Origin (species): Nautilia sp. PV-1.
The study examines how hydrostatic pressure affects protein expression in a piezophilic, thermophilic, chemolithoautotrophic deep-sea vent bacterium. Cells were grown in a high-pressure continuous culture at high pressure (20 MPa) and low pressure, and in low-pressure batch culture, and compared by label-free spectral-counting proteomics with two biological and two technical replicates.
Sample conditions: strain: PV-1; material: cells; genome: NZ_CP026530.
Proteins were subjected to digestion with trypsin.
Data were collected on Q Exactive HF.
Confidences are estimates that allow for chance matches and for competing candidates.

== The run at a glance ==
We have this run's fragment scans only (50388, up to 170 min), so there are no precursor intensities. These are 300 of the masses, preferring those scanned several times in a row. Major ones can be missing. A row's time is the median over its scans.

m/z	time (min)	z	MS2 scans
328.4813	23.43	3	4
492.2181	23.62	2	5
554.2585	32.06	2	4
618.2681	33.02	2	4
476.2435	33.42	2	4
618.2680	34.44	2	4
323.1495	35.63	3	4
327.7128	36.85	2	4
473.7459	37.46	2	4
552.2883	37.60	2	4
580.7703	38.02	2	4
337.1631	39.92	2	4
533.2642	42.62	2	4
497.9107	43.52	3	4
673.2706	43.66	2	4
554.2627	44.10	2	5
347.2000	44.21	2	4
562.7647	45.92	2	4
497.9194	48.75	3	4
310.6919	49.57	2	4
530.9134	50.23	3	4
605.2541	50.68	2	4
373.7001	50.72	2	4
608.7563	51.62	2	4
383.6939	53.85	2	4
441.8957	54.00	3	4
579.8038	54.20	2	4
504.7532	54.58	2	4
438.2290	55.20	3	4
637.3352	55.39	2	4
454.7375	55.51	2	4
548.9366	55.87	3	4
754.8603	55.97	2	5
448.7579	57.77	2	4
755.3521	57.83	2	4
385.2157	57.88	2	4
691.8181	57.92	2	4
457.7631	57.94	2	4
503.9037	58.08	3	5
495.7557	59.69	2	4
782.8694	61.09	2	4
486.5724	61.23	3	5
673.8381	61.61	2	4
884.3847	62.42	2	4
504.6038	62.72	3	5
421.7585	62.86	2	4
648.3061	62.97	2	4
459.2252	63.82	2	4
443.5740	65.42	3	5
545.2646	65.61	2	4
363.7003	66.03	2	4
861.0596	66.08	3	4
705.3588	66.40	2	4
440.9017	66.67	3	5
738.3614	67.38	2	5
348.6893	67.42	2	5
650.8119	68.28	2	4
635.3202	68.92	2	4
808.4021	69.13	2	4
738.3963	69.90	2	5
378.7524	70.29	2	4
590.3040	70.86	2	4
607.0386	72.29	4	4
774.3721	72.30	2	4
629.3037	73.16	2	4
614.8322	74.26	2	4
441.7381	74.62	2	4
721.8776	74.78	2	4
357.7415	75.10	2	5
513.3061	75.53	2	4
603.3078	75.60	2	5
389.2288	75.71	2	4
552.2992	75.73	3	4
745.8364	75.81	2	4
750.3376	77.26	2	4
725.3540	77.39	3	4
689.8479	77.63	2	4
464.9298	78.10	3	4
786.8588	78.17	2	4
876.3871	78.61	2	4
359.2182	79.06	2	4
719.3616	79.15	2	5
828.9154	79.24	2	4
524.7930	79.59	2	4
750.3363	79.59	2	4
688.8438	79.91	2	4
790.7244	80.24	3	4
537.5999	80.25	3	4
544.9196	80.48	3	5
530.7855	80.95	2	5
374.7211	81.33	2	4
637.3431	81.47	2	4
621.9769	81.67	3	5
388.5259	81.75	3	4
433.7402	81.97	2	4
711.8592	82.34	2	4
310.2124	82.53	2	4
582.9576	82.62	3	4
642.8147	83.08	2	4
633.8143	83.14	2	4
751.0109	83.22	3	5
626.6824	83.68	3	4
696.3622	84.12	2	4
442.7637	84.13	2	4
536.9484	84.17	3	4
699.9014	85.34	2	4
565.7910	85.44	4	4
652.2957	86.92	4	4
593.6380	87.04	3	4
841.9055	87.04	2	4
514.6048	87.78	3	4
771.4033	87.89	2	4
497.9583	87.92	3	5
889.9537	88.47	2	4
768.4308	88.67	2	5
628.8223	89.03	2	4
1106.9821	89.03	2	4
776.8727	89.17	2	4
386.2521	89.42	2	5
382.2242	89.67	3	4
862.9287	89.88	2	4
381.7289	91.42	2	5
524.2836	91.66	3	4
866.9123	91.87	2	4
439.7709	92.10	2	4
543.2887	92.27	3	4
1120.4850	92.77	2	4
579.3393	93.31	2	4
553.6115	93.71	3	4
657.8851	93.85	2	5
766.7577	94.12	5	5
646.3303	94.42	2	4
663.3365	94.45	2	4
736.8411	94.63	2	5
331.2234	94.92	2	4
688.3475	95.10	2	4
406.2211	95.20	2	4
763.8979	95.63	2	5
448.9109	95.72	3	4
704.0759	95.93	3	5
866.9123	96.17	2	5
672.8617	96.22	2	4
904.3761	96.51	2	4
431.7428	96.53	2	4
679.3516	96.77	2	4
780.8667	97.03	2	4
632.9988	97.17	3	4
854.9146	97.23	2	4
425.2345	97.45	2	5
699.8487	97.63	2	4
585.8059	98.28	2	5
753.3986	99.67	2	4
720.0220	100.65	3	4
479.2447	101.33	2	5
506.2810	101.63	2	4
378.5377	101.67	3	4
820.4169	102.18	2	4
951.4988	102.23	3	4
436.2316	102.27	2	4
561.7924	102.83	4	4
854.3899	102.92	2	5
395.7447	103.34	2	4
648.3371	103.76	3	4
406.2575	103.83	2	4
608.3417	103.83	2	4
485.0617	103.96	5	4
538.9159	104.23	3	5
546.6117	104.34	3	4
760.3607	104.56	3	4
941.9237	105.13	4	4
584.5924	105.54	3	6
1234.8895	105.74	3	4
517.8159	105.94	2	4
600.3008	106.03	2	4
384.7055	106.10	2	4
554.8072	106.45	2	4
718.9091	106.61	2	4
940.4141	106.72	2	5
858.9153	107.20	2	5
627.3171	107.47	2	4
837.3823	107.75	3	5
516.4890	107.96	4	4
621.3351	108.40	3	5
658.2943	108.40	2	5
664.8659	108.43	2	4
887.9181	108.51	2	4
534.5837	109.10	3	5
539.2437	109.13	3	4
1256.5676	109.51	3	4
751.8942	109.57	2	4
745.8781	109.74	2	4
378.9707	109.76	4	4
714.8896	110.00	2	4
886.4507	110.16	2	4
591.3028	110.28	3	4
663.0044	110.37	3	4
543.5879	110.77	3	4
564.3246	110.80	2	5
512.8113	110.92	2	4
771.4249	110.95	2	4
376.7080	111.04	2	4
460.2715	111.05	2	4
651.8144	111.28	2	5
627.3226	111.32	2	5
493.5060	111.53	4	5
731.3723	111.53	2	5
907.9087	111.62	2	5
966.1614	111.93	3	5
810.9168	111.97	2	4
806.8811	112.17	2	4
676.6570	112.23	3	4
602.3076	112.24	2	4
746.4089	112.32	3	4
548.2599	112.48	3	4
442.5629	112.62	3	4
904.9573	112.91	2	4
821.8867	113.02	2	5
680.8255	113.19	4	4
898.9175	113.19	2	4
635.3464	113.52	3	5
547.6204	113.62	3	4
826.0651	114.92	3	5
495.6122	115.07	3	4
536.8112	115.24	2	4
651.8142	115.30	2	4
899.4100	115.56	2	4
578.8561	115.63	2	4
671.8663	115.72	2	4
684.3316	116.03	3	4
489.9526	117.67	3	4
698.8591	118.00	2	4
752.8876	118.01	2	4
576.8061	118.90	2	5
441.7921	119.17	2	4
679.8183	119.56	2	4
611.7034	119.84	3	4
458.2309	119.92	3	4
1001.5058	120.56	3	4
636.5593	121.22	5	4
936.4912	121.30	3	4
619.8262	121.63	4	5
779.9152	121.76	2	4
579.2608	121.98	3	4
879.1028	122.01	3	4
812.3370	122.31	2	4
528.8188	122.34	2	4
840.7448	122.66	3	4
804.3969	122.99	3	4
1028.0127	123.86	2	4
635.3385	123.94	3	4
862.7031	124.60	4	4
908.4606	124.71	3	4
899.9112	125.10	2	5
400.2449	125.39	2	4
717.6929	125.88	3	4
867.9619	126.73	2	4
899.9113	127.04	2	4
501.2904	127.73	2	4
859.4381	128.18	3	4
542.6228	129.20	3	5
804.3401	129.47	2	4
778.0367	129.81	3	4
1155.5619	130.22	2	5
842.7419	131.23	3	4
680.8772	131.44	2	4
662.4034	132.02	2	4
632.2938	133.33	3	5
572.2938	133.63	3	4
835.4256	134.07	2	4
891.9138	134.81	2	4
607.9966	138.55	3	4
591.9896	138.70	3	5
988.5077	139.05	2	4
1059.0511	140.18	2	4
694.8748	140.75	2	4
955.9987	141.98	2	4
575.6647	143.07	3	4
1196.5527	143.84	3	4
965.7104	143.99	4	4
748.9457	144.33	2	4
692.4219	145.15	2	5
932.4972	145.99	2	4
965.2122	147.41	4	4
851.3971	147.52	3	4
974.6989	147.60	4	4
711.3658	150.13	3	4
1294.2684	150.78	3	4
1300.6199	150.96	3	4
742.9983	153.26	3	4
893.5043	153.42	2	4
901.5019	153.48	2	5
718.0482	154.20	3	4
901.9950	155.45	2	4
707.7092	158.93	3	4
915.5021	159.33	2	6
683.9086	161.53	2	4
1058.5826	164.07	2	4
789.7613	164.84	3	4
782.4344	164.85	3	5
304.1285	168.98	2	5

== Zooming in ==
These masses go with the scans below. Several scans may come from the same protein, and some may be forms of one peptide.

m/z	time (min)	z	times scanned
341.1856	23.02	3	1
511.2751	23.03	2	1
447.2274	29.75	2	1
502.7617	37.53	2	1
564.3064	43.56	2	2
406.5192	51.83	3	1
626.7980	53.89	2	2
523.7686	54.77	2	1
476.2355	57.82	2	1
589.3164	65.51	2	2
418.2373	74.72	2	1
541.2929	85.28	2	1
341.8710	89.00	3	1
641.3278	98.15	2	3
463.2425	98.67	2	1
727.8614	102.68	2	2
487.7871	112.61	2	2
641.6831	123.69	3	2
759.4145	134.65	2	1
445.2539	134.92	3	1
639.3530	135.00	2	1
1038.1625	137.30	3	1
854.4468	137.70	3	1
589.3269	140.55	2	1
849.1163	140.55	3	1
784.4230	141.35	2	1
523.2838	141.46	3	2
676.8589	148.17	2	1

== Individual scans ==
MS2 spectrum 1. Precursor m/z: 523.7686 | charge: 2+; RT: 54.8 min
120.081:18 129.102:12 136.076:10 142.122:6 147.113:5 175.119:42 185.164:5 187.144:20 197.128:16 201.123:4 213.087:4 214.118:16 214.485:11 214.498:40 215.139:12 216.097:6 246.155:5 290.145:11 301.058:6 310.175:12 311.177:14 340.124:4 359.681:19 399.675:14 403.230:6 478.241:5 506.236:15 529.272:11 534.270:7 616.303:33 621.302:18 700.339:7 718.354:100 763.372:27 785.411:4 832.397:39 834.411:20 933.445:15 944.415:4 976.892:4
Likeliest peptide: LTNPSMIDR 99%
Protein: Isoleucine--tRNA ligase (ileS, B9L8Z9, Nautilia profundicola)
Assignments: y1 = 175.119 | a2 = 187.144 | b2-18 = 197.128 | b2 = 215.139 | int(TN) = 216.097 | y2 = 290.145 | y6^2+ = 359.681 | y3 = 403.230 | y4 = 534.270 | y5 = 621.302 | y6-18 = 700.339 | y6 = 718.354 | y7 = 832.397 | y8 = 933.445

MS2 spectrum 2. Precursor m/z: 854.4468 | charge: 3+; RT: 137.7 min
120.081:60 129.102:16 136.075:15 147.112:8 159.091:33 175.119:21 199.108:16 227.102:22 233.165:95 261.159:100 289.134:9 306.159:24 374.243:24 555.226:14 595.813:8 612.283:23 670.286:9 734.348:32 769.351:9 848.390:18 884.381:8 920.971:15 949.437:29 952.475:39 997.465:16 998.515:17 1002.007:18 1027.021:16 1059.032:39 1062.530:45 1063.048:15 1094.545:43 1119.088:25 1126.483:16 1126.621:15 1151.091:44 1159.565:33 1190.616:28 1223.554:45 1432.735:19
Likeliest peptide: FLLANVNDLEEIKLTNPSM(ox)IDR 99%
Protein: Isoleucine--tRNA ligase (ileS, B9L8Z9, Nautilia profundicola)
Assignments: imm. F = 120.081 | y1 = 175.119 | a2 = 233.165 | b2 = 261.159 | b3 = 374.243 | y10^2+ = 595.813 | y6 = 734.348 | y7 = 848.390 | y8 = 949.437 | y16^2+ = 952.475 | y17^2+ = 1002.007 | y18^2+ = 1059.032 | y9 = 1062.530 | y19^2+ = 1094.545 | y20-64^2+ = 1119.088 | y10-64 = 1126.621 | y20^2+ = 1151.091 | y10 = 1190.616 | y12 = 1432.735
Looks chimeric with: WFNTNYHYIVPELDVNM(ox)DFK [z=3] - y1 = 147.112 | y5 = 670.286 | y6 = 769.351 | y7 = 884.381 | y8 = 997.465 | y10 = 1223.554

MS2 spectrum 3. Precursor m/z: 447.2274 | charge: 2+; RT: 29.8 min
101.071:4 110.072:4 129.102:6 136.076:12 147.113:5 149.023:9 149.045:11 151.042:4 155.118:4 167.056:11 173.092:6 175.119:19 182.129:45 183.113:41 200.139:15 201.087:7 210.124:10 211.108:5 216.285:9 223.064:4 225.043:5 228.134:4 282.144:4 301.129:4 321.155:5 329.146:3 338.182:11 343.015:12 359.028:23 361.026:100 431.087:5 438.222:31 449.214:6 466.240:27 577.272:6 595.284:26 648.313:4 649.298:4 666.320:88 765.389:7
Likeliest peptide: QVAEQYR 99%
Protein: Isoleucine--tRNA ligase (ileS, B9L8Z9, Nautilia profundicola)
Assignments: a1 = 101.071 | imm. Y = 136.076 | int(AE-28) = 173.092 | y1 = 175.119 | a2 = 200.139 | int(AE) = 201.087 | b2-18 = 210.124 | b2-17 = 211.108 | b2 = 228.134 | b3-17 = 282.144 | y2-17 = 321.155 | int(AEQ) = 329.146 | y2 = 338.182 | precursor-18^2+ = 438.222 | y3-17 = 449.214 | y3 = 466.240 | y4-18 = 577.272 | y4 = 595.284 | y5-18 = 648.313 | y5-17 = 649.298 | y5 = 666.320 | y6 = 765.389

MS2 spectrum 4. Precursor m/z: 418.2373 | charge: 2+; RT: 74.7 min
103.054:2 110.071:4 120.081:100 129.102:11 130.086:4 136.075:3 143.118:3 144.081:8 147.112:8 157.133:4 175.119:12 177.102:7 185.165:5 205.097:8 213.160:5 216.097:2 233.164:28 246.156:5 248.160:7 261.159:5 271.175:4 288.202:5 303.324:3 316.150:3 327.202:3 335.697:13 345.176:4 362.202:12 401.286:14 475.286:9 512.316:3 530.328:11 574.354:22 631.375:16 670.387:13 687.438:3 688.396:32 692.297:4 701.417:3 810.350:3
Likeliest peptide: FGTEILR 99%
Protein: Isoleucine--tRNA ligase (ileS, B9L8Z9, Nautilia profundicola)
Assignments: imm. F = 120.081 | y1 = 175.119 | a2 = 177.102 | b2 = 205.097 | y2-17 = 271.175 | y2 = 288.202 | y6-18^2+ = 335.697 | y3 = 401.286 | y4-18 = 512.316 | y4 = 530.328 | y5 = 631.375 | y6-18 = 670.387 | y6 = 688.396

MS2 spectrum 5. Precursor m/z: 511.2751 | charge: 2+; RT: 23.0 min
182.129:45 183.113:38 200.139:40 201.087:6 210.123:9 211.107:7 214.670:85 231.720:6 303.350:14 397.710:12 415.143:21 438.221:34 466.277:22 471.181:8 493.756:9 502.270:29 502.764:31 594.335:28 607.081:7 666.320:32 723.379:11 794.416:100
Compared with scan 3, this peptide measures about 128.10 Da heavier. Moved by the same mass: that scan's y2 to 466.277 (y3 here), y3 to 594.335 (y4 here), y4 to 723.379 (y5 here), y5 to 794.416 (y6 here).
Likeliest peptide: QVAEQYRK 99%
Protein: Isoleucine--tRNA ligase (ileS, B9L8Z9, Nautilia profundicola)
Assignments: a2 = 200.139 | int(AE) = 201.087 | b2-18 = 210.123 | b2-17 = 211.107 | y6^2+ = 397.710 | b7^2+ = 438.221 | y3 = 466.277 | precursor-18^2+ = 502.270 | precursor-17^2+ = 502.764 | y4 = 594.335 | y5 = 723.379 | y6 = 794.416

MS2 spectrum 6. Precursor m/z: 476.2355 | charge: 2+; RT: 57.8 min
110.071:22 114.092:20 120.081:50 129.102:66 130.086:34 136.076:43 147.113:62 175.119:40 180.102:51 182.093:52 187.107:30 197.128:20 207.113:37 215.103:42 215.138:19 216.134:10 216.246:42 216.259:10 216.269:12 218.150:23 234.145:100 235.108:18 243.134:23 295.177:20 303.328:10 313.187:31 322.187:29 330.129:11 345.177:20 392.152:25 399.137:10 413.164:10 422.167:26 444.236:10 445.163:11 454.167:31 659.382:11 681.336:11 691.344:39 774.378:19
Likeliest peptide: LM(ox)MDNLAK 85%
Protein: ADP-L-glycero-D-manno-heptose-6-epimerase (rfaD, B9L6V3, Nautilia profundicola)
Assignments: y1-18 = 129.102 | y1-17 = 130.086 | y1 = 147.113 | b2-64 = 197.128 | y2 = 218.150 | precursor-64^2+ = 444.236 | y6 = 691.344 | y7-64 = 774.378

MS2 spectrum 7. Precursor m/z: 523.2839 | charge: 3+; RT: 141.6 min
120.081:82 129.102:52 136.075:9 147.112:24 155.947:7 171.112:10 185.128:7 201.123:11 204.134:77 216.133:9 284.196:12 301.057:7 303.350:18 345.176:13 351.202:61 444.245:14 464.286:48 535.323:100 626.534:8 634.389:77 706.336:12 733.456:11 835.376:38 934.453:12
Likeliest peptide: SKEVFDEVVALFGK 99%
Protein: Isoleucine--tRNA ligase (ileS, B9L8Z9, Nautilia profundicola)
Assignments: imm. F = 120.081 | y1-18 = 129.102 | y1 = 147.112 | int(VA) = 171.112 | int(AL) = 185.128 | y2 = 204.134 | b2 = 216.133 | int(VAL) = 284.196 | b3 = 345.176 | y3 = 351.202 | b4 = 444.245 | y4 = 464.286 | y5 = 535.323 | y6 = 634.389 | b6 = 706.336 | y7 = 733.456 | b7 = 835.376 | b8 = 934.453

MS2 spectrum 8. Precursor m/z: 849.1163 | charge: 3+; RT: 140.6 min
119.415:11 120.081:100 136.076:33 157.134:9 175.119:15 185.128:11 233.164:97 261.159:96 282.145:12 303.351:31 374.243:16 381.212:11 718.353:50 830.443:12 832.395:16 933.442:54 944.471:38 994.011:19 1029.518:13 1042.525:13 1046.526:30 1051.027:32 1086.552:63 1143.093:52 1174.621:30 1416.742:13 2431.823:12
Relative to scan 2, this peptide measures about 15.99 Da lighter. Recurring here: scan 2's b2, b3 and y1. Shifted by that mass: that scan's y6 to 718.353, y7 to 832.395, y8 to 933.442, y9 to 1046.526, y10 to 1174.621.
Likeliest peptide: FLLANVNDLEEIKLTNPSMIDR 99%
Protein: Isoleucine--tRNA ligase (ileS, B9L8Z9, Nautilia profundicola)
Assignments: imm. F = 120.081 | int(LA-28) = 157.134 | y1 = 175.119 | int(LA) = 185.128 | a2 = 233.164 | b2 = 261.159 | b3 = 374.243 | y6 = 718.353 | y7 = 832.395 | y8 = 933.442 | y16^2+ = 944.471 | y17^2+ = 994.011 | y18-17^2+ = 1042.525 | y9 = 1046.526 | y18^2+ = 1051.027 | y19^2+ = 1086.552 | y20^2+ = 1143.093 | y10 = 1174.621 | y12 = 1416.742

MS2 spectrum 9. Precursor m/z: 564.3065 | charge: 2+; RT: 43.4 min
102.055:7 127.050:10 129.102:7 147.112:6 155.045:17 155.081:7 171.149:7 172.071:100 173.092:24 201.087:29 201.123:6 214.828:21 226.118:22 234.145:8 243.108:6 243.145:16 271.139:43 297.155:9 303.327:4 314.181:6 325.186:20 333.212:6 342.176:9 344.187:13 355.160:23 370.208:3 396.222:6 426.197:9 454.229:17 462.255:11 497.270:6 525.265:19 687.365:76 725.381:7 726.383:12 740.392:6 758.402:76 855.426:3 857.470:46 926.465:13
Likeliest peptide: GNVVAPQEVSK 99%
Protein: Isoleucine--tRNA ligase (ileS, B9L8Z9, Nautilia profundicola)
Assignments: imm. E = 102.055 | y1-18 = 129.102 | y1 = 147.112 | b2-17 = 155.045 | b2 = 172.071 | int(PQ) = 226.118 | y2 = 234.145 | a3 = 243.145 | b3 = 271.139 | int(APQ) = 297.155 | y3 = 333.212 | y6^2+ = 344.187 | int(PQE) = 355.160 | b4 = 370.208 | int(VAPQ) = 396.222 | int(APQE) = 426.197 | int(PQEV) = 454.229 | y4 = 462.255 | y6 = 687.365 | y7-18 = 740.392 | y7 = 758.402 | y8 = 857.470

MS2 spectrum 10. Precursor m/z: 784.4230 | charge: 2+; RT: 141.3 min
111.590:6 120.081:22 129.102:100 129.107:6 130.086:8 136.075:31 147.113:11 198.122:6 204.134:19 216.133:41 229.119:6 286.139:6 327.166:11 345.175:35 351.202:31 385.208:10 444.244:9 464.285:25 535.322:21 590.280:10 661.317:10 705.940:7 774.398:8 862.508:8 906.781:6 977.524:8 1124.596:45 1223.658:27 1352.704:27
The same neutral mass as scan 7, at another charge and at about the same time. Recurring here: scan 7's b2, b3, b4, y1, y2, y3, y4 and y5.
Likeliest peptide: SKEVFDEVVALFGK 99%
Protein: Isoleucine--tRNA ligase (ileS, B9L8Z9, Nautilia profundicola)
Assignments: imm. F = 120.081 | y1-18 = 129.102 | y1-17 = 130.086 | y1 = 147.113 | b2-18 = 198.122 | y2 = 204.134 | b2 = 216.133 | int(EV) = 229.119 | b3-18 = 327.166 | b3 = 345.175 | y3 = 351.202 | b4 = 444.244 | y4 = 464.285 | y5 = 535.322 | y8 = 862.508 | y9 = 977.524 | y10 = 1124.596 | y11 = 1223.658 | y12 = 1352.704

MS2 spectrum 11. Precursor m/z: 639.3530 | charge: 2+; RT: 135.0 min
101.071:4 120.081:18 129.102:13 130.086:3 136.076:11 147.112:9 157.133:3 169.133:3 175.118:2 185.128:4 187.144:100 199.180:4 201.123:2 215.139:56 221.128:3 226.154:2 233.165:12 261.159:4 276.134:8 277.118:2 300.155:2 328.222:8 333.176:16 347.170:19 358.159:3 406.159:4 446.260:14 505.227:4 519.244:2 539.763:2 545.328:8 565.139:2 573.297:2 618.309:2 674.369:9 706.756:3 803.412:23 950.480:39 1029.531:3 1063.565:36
Likeliest peptide: TLLFEEVIGEK 99%
Protein: General glycosylation pathway protein PglG (NAMH_0131, B9L7G0, Nautilia profundicola)
Assignments: imm. F = 120.081 | y1-18 = 129.102 | y1-17 = 130.086 | y1 = 147.112 | a2 = 187.144 | b2 = 215.139 | int(LF-28) = 233.165 | int(LF) = 261.159 | int(FE) = 277.118 | int(IGE) = 300.155 | b3 = 328.222 | y3 = 333.176 | int(EEV) = 358.159 | int(FEE) = 406.159 | y4 = 446.260 | int(FEEV) = 505.227 | int(LFEE) = 519.244 | y5 = 545.328 | y6 = 674.369 | y7 = 803.412 | y8 = 950.480 | y9 = 1063.565

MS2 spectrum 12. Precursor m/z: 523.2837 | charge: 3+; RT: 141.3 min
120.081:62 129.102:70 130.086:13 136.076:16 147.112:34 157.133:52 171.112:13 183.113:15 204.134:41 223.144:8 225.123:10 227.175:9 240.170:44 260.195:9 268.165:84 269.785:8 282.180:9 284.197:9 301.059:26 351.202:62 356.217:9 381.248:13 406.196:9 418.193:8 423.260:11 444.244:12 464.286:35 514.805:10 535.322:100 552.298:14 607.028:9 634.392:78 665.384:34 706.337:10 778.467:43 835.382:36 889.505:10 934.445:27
The same precursor as scan 7 and at about the same time. Shared peaks include scan 7's b7, b8, y1, y2, y3, y4, y5 and y6.
Likeliest peptide: SKEVFDEVVALFGK 99%
Protein: Isoleucine--tRNA ligase (ileS, B9L8Z9, Nautilia profundicola)
Assignments: imm. F = 120.081 | y1-18 = 129.102 | y1-17 = 130.086 | y1 = 147.112 | int(VA) = 171.112 | y2 = 204.134 | y5^2+ = 268.165 | int(VAL) = 284.197 | y3 = 351.202 | b7^2+ = 418.193 | b4 = 444.244 | y4 = 464.286 | y5 = 535.322 | y6 = 634.392 | b6 = 706.337 | b7 = 835.382 | b8 = 934.445

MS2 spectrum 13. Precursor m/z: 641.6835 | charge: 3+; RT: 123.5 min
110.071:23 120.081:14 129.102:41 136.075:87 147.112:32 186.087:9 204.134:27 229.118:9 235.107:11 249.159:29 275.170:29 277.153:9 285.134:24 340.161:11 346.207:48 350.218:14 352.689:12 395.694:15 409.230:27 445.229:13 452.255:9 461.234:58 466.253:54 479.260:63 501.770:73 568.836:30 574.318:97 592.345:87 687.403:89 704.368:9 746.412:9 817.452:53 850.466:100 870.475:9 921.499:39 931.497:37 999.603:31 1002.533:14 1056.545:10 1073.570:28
Likeliest peptide: unknown

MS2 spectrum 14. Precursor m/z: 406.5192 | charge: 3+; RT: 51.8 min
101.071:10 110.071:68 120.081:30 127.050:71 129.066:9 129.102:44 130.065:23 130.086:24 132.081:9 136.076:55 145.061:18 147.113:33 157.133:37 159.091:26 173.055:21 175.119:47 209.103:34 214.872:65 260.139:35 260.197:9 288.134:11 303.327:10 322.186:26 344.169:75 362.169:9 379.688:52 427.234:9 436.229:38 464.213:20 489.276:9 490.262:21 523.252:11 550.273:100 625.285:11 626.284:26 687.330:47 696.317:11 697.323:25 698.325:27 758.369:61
Likeliest peptide: GDTWAHNFNR 99%
Protein: General glycosylation pathway protein PglG (NAMH_0131, B9L7G0, Nautilia profundicola)
Assignments: imm. H = 110.071 | imm. F = 120.081 | a2 = 145.061 | imm. W = 159.091 | b2 = 173.055 | y1 = 175.119 | int(AH) = 209.103 | int(TW-28) = 260.139 | int(TW) = 288.134 | y5^2+ = 344.169 | y6^2+ = 379.688 | y3 = 436.229 | y7-17^2+ = 464.213 | y8^2+ = 523.252 | y4 = 550.273 | y5 = 687.330 | y6 = 758.369

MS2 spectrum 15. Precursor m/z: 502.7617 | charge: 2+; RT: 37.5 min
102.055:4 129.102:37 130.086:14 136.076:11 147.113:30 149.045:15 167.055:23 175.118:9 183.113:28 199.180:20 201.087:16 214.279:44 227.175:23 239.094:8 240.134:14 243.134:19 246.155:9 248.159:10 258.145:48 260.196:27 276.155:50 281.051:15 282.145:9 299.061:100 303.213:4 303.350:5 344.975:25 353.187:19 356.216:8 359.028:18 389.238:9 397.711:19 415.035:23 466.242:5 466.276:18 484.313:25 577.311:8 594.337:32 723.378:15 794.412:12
Compared with scan 5, this peptide measures about 17.03 Da lighter. Shared peaks include that scan's y3, y4, y5, y6 and y6^2+.
Likeliest peptide: (pyro)-QVAEQYRK 99%
Protein: Isoleucine--tRNA ligase (ileS, B9L8Z9, Nautilia profundicola)
Assignments: imm. E = 102.055 | y1-18 = 129.102 | y1-17 = 130.086 | imm. Y = 136.076 | y1 = 147.113 | a2 = 183.113 | b3 = 282.145 | y2 = 303.213 | y5-18^2+ = 353.187 | y6^2+ = 397.711 | y3 = 466.276 | y4-17 = 577.311 | y4 = 594.337 | y5 = 723.378 | y6 = 794.412

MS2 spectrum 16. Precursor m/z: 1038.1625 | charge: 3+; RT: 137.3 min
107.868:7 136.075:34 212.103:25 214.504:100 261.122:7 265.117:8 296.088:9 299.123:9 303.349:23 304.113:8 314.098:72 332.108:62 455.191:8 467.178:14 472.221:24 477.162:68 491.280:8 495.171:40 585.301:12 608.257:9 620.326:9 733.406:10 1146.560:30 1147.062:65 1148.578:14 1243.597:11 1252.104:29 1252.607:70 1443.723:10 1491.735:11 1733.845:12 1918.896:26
Likeliest peptide: DDTYIPNPYIGQYQFFTEADIEDTKK with an M+1 precursor 90%
Protein: ADP-L-glycero-D-manno-heptose-6-epimerase (rfaD, B9L6V3, Nautilia profundicola)
Assignments: imm. Y = 136.075 | int(PN) = 212.103 | int(PY) = 261.122 | int(TY) = 265.117 | a3 = 304.113 | b3-18 = 314.098 | b3 = 332.108 | a4 = 467.178 | int(PNPY) = 472.221 | b4-18 = 477.162 | y4 = 491.280 | b4 = 495.171 | int(PNPYI) = 585.301 | b5 = 608.257 | y5 = 620.326 | y6 = 733.406 | y19^2+ = 1147.062 | y21-18^2+ = 1243.597 | y21^2+ = 1252.607 | y12 = 1443.723

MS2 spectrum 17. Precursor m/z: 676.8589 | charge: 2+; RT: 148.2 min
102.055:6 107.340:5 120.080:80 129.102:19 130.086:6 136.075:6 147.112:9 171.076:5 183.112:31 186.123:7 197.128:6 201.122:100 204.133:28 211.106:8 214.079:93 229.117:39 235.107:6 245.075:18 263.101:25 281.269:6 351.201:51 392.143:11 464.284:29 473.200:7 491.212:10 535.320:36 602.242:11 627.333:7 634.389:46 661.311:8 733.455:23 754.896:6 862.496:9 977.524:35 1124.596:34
Compared with scan 12, this peptide measures about 215.13 Da lighter. Shared peaks include that scan's y1, y2, y3, y4, y5 and y6. Moved by the same mass: that scan's b4 to 229.117 (b2 here), b6 to 491.212 (b4 here).
Likeliest peptide: EVFDEVVALFGK 99%
Protein: Isoleucine--tRNA ligase (ileS, B9L8Z9, Nautilia profundicola)
Assignments: a1 = 102.055 | imm. F = 120.080 | y1-18 = 129.102 | y1-17 = 130.086 | y1 = 147.112 | y2-18 = 186.123 | a2 = 201.122 | y2 = 204.133 | b2-18 = 211.106 | b2 = 229.117 | int(FD-28) = 235.107 | int(DE) = 245.075 | int(FD) = 263.101 | y3 = 351.201 | int(FDE) = 392.143 | y4 = 464.284 | b4-18 = 473.200 | b4 = 491.212 | y5 = 535.320 | b5-18 = 602.242 | y6 = 634.389 | y7 = 733.455 | y8 = 862.496 | y9 = 977.524 | y10 = 1124.596

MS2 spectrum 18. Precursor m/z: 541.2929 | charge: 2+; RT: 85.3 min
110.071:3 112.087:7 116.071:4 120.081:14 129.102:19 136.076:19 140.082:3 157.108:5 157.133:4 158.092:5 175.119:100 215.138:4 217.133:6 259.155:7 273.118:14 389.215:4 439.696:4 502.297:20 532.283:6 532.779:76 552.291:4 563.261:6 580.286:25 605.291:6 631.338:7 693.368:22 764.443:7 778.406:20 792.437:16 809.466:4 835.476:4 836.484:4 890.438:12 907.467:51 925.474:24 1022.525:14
Likeliest peptide: RFFEIVDR 99%
Protein: Isoleucine--tRNA ligase (ileS, B9L8Z9, Nautilia profundicola)
Assignments: imm. R-17 = 112.087 | imm. F = 120.081 | y1-18 = 157.108 | y1-17 = 158.092 | y1 = 175.119 | y2-17 = 273.118 | y3 = 389.215 | y4 = 502.297 | precursor-18^2+ = 532.283 | precursor-17^2+ = 532.779 | a4 = 552.291 | b4-17 = 563.261 | b4 = 580.286 | y5 = 631.338 | b5 = 693.368 | a6 = 764.443 | y6 = 778.406 | b6 = 792.437 | b7-17 = 890.438 | b7 = 907.467 | y7 = 925.474

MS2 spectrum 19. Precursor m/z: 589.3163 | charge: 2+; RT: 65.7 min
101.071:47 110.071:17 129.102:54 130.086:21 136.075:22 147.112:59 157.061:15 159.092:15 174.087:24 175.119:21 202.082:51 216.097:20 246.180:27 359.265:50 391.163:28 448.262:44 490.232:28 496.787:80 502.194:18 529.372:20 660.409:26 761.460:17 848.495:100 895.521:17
Likeliest peptide: NSQSTMAVIVK 99%
Protein: Isoleucine--tRNA ligase (ileS, B9L8Z9, Nautilia profundicola)
Assignments: imm. Q = 101.071 | y1-18 = 129.102 | y1-17 = 130.086 | y1 = 147.112 | a2 = 174.087 | b2 = 202.082 | int(SQ) = 216.097 | y2 = 246.180 | y3 = 359.265 | int(STMA) = 391.163 | y5 = 529.372 | y6 = 660.409 | y7 = 761.460 | y8 = 848.495

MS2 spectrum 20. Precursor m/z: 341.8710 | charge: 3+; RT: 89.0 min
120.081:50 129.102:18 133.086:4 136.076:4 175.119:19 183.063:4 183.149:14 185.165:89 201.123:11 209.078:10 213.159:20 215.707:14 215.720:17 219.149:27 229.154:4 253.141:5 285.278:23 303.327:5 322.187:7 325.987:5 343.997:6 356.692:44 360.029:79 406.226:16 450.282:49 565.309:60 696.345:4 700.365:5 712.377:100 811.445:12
Likeliest peptide: VIVFDKFR 99%
Protein: ADP-L-glycero-D-manno-heptose-6-epimerase (rfaD, B9L6V3, Nautilia profundicola)
Assignments: imm. F = 120.081 | y1 = 175.119 | a2 = 185.165 | b2 = 213.159 | y2 = 322.187 | y5^2+ = 356.692 | y6^2+ = 406.226 | y3 = 450.282 | y4 = 565.309 | y5 = 712.377 | y6 = 811.445

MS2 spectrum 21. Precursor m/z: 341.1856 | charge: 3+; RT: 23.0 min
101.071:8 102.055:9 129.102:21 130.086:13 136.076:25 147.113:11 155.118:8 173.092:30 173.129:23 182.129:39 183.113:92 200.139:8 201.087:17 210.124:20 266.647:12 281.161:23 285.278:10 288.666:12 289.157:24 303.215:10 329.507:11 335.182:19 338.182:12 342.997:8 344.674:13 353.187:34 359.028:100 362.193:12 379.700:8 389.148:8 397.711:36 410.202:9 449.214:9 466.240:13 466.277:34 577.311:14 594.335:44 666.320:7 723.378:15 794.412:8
The same neutral mass as scan 5, at another charge and at about the same time. Recurring here: that scan's y3, y4, y5, y6 and y6^2+.
Likeliest peptide: QVAEQYRK 99%
Protein: Isoleucine--tRNA ligase (ileS, B9L8Z9, Nautilia profundicola)
Assignments: a1 = 101.071 | imm. E = 102.055 | y1-18 = 129.102 | y1-17 = 130.086 | imm. Y = 136.076 | y1 = 147.113 | int(AE-28) = 173.092 | a2 = 200.139 | int(AE) = 201.087 | b2-18 = 210.124 | b3-18 = 281.161 | y4-17^2+ = 289.157 | y2 = 303.215 | precursor-18^3+ = 335.182 | y5-18^2+ = 353.187 | y5^2+ = 362.193 | y6^2+ = 397.711 | b4-18 = 410.202 | y3 = 466.277 | y4-17 = 577.311 | y4 = 594.335 | y5 = 723.378 | y6 = 794.412

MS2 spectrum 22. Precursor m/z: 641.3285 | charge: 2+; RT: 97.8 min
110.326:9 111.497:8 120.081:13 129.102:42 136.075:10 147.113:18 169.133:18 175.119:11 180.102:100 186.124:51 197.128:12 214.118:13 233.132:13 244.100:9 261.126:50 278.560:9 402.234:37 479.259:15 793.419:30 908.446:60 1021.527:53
Likeliest peptide: IM(ox)IDTNVNAFK 95%
Protein: ADP-L-glycero-D-manno-heptose-6-epimerase (rfaD, B9L6V3, Nautilia profundicola)
Assignments: imm. F = 120.081 | y1-18 = 129.102 | y1 = 147.113 | int(NV-28) = 186.124 | b2-64 = 197.128 | int(NV) = 214.118 | a2 = 233.132 | b2 = 261.126 | y4 = 479.259 | y7 = 793.419 | y8 = 908.446 | y9 = 1021.527

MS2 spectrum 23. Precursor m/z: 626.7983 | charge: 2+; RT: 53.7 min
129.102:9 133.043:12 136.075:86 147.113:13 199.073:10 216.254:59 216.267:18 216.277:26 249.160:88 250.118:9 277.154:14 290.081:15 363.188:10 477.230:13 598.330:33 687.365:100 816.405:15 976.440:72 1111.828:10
Likeliest peptide: LYC(cam)EPLNSEK 99%
Protein: Isoleucine--tRNA ligase (ileS, B9L8Z9, Nautilia profundicola)
Assignments: y1-18 = 129.102 | imm. C(cam) = 133.043 | imm. Y = 136.075 | y1 = 147.113 | a2 = 249.160 | b2 = 277.154 | int(C(cam)E) = 290.081 | y3 = 363.188 | y4 = 477.230 | y6 = 687.365 | y7 = 816.405 | y8 = 976.440

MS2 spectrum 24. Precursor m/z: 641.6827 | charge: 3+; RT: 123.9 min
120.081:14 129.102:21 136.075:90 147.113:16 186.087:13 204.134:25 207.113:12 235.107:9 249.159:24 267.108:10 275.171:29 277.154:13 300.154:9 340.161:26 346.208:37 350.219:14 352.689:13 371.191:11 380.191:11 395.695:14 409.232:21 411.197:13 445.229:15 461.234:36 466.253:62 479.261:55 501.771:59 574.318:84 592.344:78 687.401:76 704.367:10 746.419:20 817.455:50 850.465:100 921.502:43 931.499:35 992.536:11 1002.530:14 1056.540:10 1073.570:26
Likeliest peptide: unidentified

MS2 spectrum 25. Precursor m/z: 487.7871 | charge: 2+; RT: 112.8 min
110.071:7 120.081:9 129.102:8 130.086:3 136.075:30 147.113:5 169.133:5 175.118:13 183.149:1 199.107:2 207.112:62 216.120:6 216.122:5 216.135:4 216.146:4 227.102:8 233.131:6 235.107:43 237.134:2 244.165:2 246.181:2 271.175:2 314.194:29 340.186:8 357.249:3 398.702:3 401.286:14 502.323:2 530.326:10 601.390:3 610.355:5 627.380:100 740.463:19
Likeliest peptide: AYLPEIIR 99%
Protein: ADP-L-glycero-D-manno-heptose-6-epimerase (rfaD, B9L6V3, Nautilia profundicola)
Assignments: imm. Y = 136.075 | y1 = 175.118 | int(PE-28) = 199.107 | a2 = 207.112 | int(PE) = 227.102 | b2 = 235.107 | y2-17 = 271.175 | y5^2+ = 314.194 | int(LPE) = 340.186 | y3 = 401.286 | y4 = 530.326 | y5-17 = 610.355 | y5 = 627.380 | y6 = 740.463

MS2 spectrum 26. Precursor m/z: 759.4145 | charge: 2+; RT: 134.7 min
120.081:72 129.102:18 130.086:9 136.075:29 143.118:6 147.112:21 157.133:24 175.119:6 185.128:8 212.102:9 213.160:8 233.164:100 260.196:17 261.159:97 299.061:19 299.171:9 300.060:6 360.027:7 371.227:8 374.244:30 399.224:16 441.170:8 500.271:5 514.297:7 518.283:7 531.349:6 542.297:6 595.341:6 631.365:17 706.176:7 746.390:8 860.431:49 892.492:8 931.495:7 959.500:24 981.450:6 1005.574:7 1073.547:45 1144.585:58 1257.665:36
Compared with scan 8, the neutral mass is about 1027.51 Da lighter. The peaks in common include scan 8's b2 and b3. Moved by the same mass: that scan's y10 to 147.112 (y1 here).
Likeliest peptide: FLLANVNDLEEIK 99%
Protein: Isoleucine--tRNA ligase (ileS, B9L8Z9, Nautilia profundicola)
Assignments: imm. F = 120.081 | y1-18 = 129.102 | y1-17 = 130.086 | y1 = 147.112 | int(LA-28) = 157.133 | int(LA) = 185.128 | a2 = 233.164 | y2 = 260.196 | b2 = 261.159 | int(LAN) = 299.171 | y3-18 = 371.227 | b3 = 374.244 | y4-18 = 500.271 | y4 = 518.283 | b5-17 = 542.297 | y5 = 631.365 | y6 = 746.390 | y7 = 860.431 | y8 = 959.500 | y9 = 1073.547 | y10 = 1144.585 | y11 = 1257.665

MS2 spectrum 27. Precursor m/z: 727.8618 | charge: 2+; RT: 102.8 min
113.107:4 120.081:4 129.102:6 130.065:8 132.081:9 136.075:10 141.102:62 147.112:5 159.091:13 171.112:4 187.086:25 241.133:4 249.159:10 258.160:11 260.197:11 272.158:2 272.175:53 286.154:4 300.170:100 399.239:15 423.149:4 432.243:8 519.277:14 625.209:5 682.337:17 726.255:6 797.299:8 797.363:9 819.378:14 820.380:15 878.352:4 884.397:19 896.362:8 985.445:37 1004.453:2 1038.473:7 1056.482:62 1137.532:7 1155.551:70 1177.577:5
Likeliest peptide: LWVATSDYSGDIK 99%
Protein: Isoleucine--tRNA ligase (ileS, B9L8Z9, Nautilia profundicola)
Assignments: y1-18 = 129.102 | imm. Y = 136.075 | y1 = 147.112 | imm. W = 159.091 | int(VA) = 171.112 | int(WV-28) = 258.160 | y2 = 260.197 | int(VAT) = 272.158 | a2 = 272.175 | int(WV) = 286.154 | b2 = 300.170 | b3 = 399.239 | int(DYSG) = 423.149 | y4 = 432.243 | y5 = 519.277 | y6 = 682.337 | y7 = 797.363 | y8 = 884.397 | y9 = 985.445 | y10-18 = 1038.473 | y10 = 1056.482 | y11-18 = 1137.532 | y11 = 1155.551

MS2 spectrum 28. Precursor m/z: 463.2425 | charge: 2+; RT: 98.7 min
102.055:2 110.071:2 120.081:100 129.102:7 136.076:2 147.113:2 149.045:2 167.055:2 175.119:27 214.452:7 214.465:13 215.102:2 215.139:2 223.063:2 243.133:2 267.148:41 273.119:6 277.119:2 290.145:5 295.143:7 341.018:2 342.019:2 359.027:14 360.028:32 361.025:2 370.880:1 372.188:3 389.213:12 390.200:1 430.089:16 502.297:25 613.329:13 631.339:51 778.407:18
Compared with scan 18, this peptide measures about 156.10 Da lighter. Shared peaks include scan 18's y1, y3, y4, y5 and y6.
Likeliest peptide: FFEIVDR 99%
Protein: Isoleucine--tRNA ligase (ileS, B9L8Z9, Nautilia profundicola)
Assignments: imm. E = 102.055 | imm. F = 120.081 | y1 = 175.119 | int(VD) = 215.102 | int(EI-28) = 215.139 | int(EI) = 243.133 | a2 = 267.148 | y2-17 = 273.119 | int(FE) = 277.119 | y2 = 290.145 | b2 = 295.143 | y3-17 = 372.188 | y3 = 389.213 | int(FEI) = 390.200 | y4 = 502.297 | y5-18 = 613.329 | y5 = 631.339 | y6 = 778.407

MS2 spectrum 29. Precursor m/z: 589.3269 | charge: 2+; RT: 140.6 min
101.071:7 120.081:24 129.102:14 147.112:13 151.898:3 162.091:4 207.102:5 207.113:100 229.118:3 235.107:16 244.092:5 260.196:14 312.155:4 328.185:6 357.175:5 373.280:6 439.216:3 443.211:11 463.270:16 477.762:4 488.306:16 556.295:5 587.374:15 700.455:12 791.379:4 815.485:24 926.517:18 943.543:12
Likeliest peptide: SFQDIVN(deam)ILK 99%
Protein: ADP-L-glycero-D-manno-heptose-6-epimerase (rfaD, B9L6V3, Nautilia profundicola)
Assignments: imm. Q = 101.071 | imm. F = 120.081 | y1-18 = 129.102 | y1 = 147.112 | a2 = 207.113 | int(DI) = 229.118 | b2 = 235.107 | int(QD) = 244.092 | y2 = 260.196 | int(DIV) = 328.185 | int(QDI) = 357.175 | y3 = 373.280 | int(DIVN(deam)) = 443.211 | y8-18^2+ = 463.270 | y4 = 488.306 | y5 = 587.374 | y6 = 700.455 | y7 = 815.485 | y8-17 = 926.517 | y8 = 943.543

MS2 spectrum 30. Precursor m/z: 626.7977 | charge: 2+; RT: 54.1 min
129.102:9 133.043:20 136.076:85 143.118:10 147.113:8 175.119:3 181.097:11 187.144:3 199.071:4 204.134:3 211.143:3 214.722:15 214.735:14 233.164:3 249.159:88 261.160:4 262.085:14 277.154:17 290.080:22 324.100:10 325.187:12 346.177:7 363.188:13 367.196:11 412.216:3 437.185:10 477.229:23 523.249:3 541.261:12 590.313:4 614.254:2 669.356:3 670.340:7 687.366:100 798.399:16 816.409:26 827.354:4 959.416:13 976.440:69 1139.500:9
The same precursor as scan 23 and at about the same time. The peaks in common include scan 23's b2, y1, y3, y4, y6, y7 and y8.
Likeliest peptide: LYC(cam)EPLNSEK 99%
Protein: Isoleucine--tRNA ligase (ileS, B9L8Z9, Nautilia profundicola)
Assignments: y1-18 = 129.102 | imm. C(cam) = 133.043 | imm. Y = 136.076 | y1 = 147.113 | int(PL) = 211.143 | a2 = 249.159 | int(C(cam)E-28) = 262.085 | b2 = 277.154 | int(C(cam)E) = 290.080 | int(YC(cam)) = 324.100 | int(PLN) = 325.187 | y3 = 363.188 | int(PLNS) = 412.216 | b3 = 437.185 | y4 = 477.229 | int(PLNSE) = 541.261 | y5 = 590.313 | y6-18 = 669.356 | y6-17 = 670.340 | y6 = 687.366 | y7-18 = 798.399 | y7 = 816.409 | y8 = 976.440 | y9 = 1139.500

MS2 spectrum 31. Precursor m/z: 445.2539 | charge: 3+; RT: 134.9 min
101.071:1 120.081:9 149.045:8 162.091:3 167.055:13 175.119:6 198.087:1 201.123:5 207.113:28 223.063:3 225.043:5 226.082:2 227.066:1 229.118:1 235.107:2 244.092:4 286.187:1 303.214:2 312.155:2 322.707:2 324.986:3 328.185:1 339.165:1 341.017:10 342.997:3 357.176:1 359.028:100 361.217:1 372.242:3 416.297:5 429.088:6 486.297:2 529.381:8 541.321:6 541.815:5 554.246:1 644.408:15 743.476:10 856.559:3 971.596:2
Compared with scan 29, the neutral mass is about 156.10 Da heavier. The peaks in common include scan 29's b2. Shifted by that mass: scan 29's y1 to 303.214 (y2 here), y2 to 416.297 (y3 here), y3 to 529.381 (y4 here), y4 to 644.408 (y5 here), y5 to 743.476 (y6 here).
Likeliest peptide: SFQDIVN(deam)ILKR 99%
Protein: ADP-L-glycero-D-manno-heptose-6-epimerase (rfaD, B9L6V3, Nautilia profundicola)
Assignments: imm. Q = 101.071 | imm. F = 120.081 | y1 = 175.119 | a2 = 207.113 | b2 = 235.107 | y2-17 = 286.187 | y2 = 303.214 | y5^2+ = 322.707 | int(DIV) = 328.185 | int(QDI) = 357.176 | y6^2+ = 372.242 | y3 = 416.297 | y8^2+ = 486.297 | y4 = 529.381 | y9-18^2+ = 541.321 | y9-17^2+ = 541.815 | y5 = 644.408 | y6 = 743.476 | y7 = 856.559 | y8 = 971.596

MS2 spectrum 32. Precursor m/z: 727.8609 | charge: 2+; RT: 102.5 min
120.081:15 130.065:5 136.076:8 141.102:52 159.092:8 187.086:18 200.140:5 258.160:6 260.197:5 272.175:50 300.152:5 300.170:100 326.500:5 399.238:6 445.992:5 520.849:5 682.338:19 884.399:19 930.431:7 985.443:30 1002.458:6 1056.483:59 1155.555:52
Same precursor as scan 27 and at about the same time. Recurring here: scan 27's b2, b3, y2, y6, y8, y9, y10 and y11.
Likeliest peptide: LWVATSDYSGDIK 99%
Protein: Isoleucine--tRNA ligase (ileS, B9L8Z9, Nautilia profundicola)
Assignments: imm. Y = 136.076 | imm. W = 159.092 | y2 = 260.197 | a2 = 272.175 | b2 = 300.170 | b3 = 399.238 | y6 = 682.338 | y8 = 884.399 | y9 = 985.443 | y10 = 1056.483 | y11 = 1155.555

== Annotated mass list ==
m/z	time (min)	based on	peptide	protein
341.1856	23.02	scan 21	QVAEQYRK	ileS
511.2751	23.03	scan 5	QVAEQYRK	ileS
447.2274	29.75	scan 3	QVAEQYR	ileS
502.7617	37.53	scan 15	(pyro)-QVAEQYRK	ileS
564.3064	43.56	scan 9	GNVVAPQEVSK	ileS
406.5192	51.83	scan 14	GDTWAHNFNR	General glycosylation pathway protein PglG (B9L7G0)
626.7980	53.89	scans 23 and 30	LYC(cam)EPLNSEK	ileS
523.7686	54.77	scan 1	LTNPSMIDR	ileS
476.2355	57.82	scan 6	LM(ox)MDNLAK	rfaD
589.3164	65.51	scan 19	NSQSTMAVIVK	ileS
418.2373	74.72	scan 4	FGTEILR	ileS
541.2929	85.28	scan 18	RFFEIVDR	ileS
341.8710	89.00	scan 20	VIVFDKFR	rfaD
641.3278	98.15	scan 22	IM(ox)IDTNVNAFK	rfaD
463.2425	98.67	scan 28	FFEIVDR	ileS
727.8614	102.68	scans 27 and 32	LWVATSDYSGDIK	ileS
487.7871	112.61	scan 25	AYLPEIIR	rfaD
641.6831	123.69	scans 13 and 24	unassigned	-
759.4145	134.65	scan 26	FLLANVNDLEEIK	ileS
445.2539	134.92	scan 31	SFQDIVN(deam)ILKR	rfaD
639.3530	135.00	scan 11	TLLFEEVIGEK	General glycosylation pathway protein PglG (B9L7G0)
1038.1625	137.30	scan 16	DDTYIPNPYIGQYQFFTEADIEDTKK with an M+1 precursor	rfaD
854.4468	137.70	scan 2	FLLANVNDLEEIKLTNPSM(ox)IDR	ileS
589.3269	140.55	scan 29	SFQDIVN(deam)ILK	rfaD
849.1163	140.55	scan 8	FLLANVNDLEEIKLTNPSMIDR	ileS
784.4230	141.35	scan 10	SKEVFDEVVALFGK	ileS
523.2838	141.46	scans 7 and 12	SKEVFDEVVALFGK	ileS
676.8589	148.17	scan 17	EVFDEVVALFGK	ileS

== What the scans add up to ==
- Scans 1, 2, 3, 4, 5, 7, 8, 9, 10, 12, 15, 17, 18, 19, 21, 23, 26, 27, 28, 30 and 32: 14 peptides of Isoleucine--tRNA ligase (ileS, B9L8Z9, Nautilia profundicola). These scans cover residues 611-621, 623-642, 650-657, 664-685, 691-704, 734-743, 746-756 and 813-820 of its 911 residues.
- Scans 6, 16, 20, 22, 25, 29 and 31: 7 peptides of ADP-L-glycero-D-manno-heptose-6-epimerase (rfaD, B9L6V3, Nautilia profundicola). These scans cover residues 39-46, 110-120, 164-171, 259-269, 276-301 and 317-324 of its 331 residues.
- Scans 11 and 14: 2 peptides of General glycosylation pathway protein PglG (NAMH_0131, B9L7G0, Nautilia profundicola). These scans cover residues 152-161 and 218-228 of its 298 residues.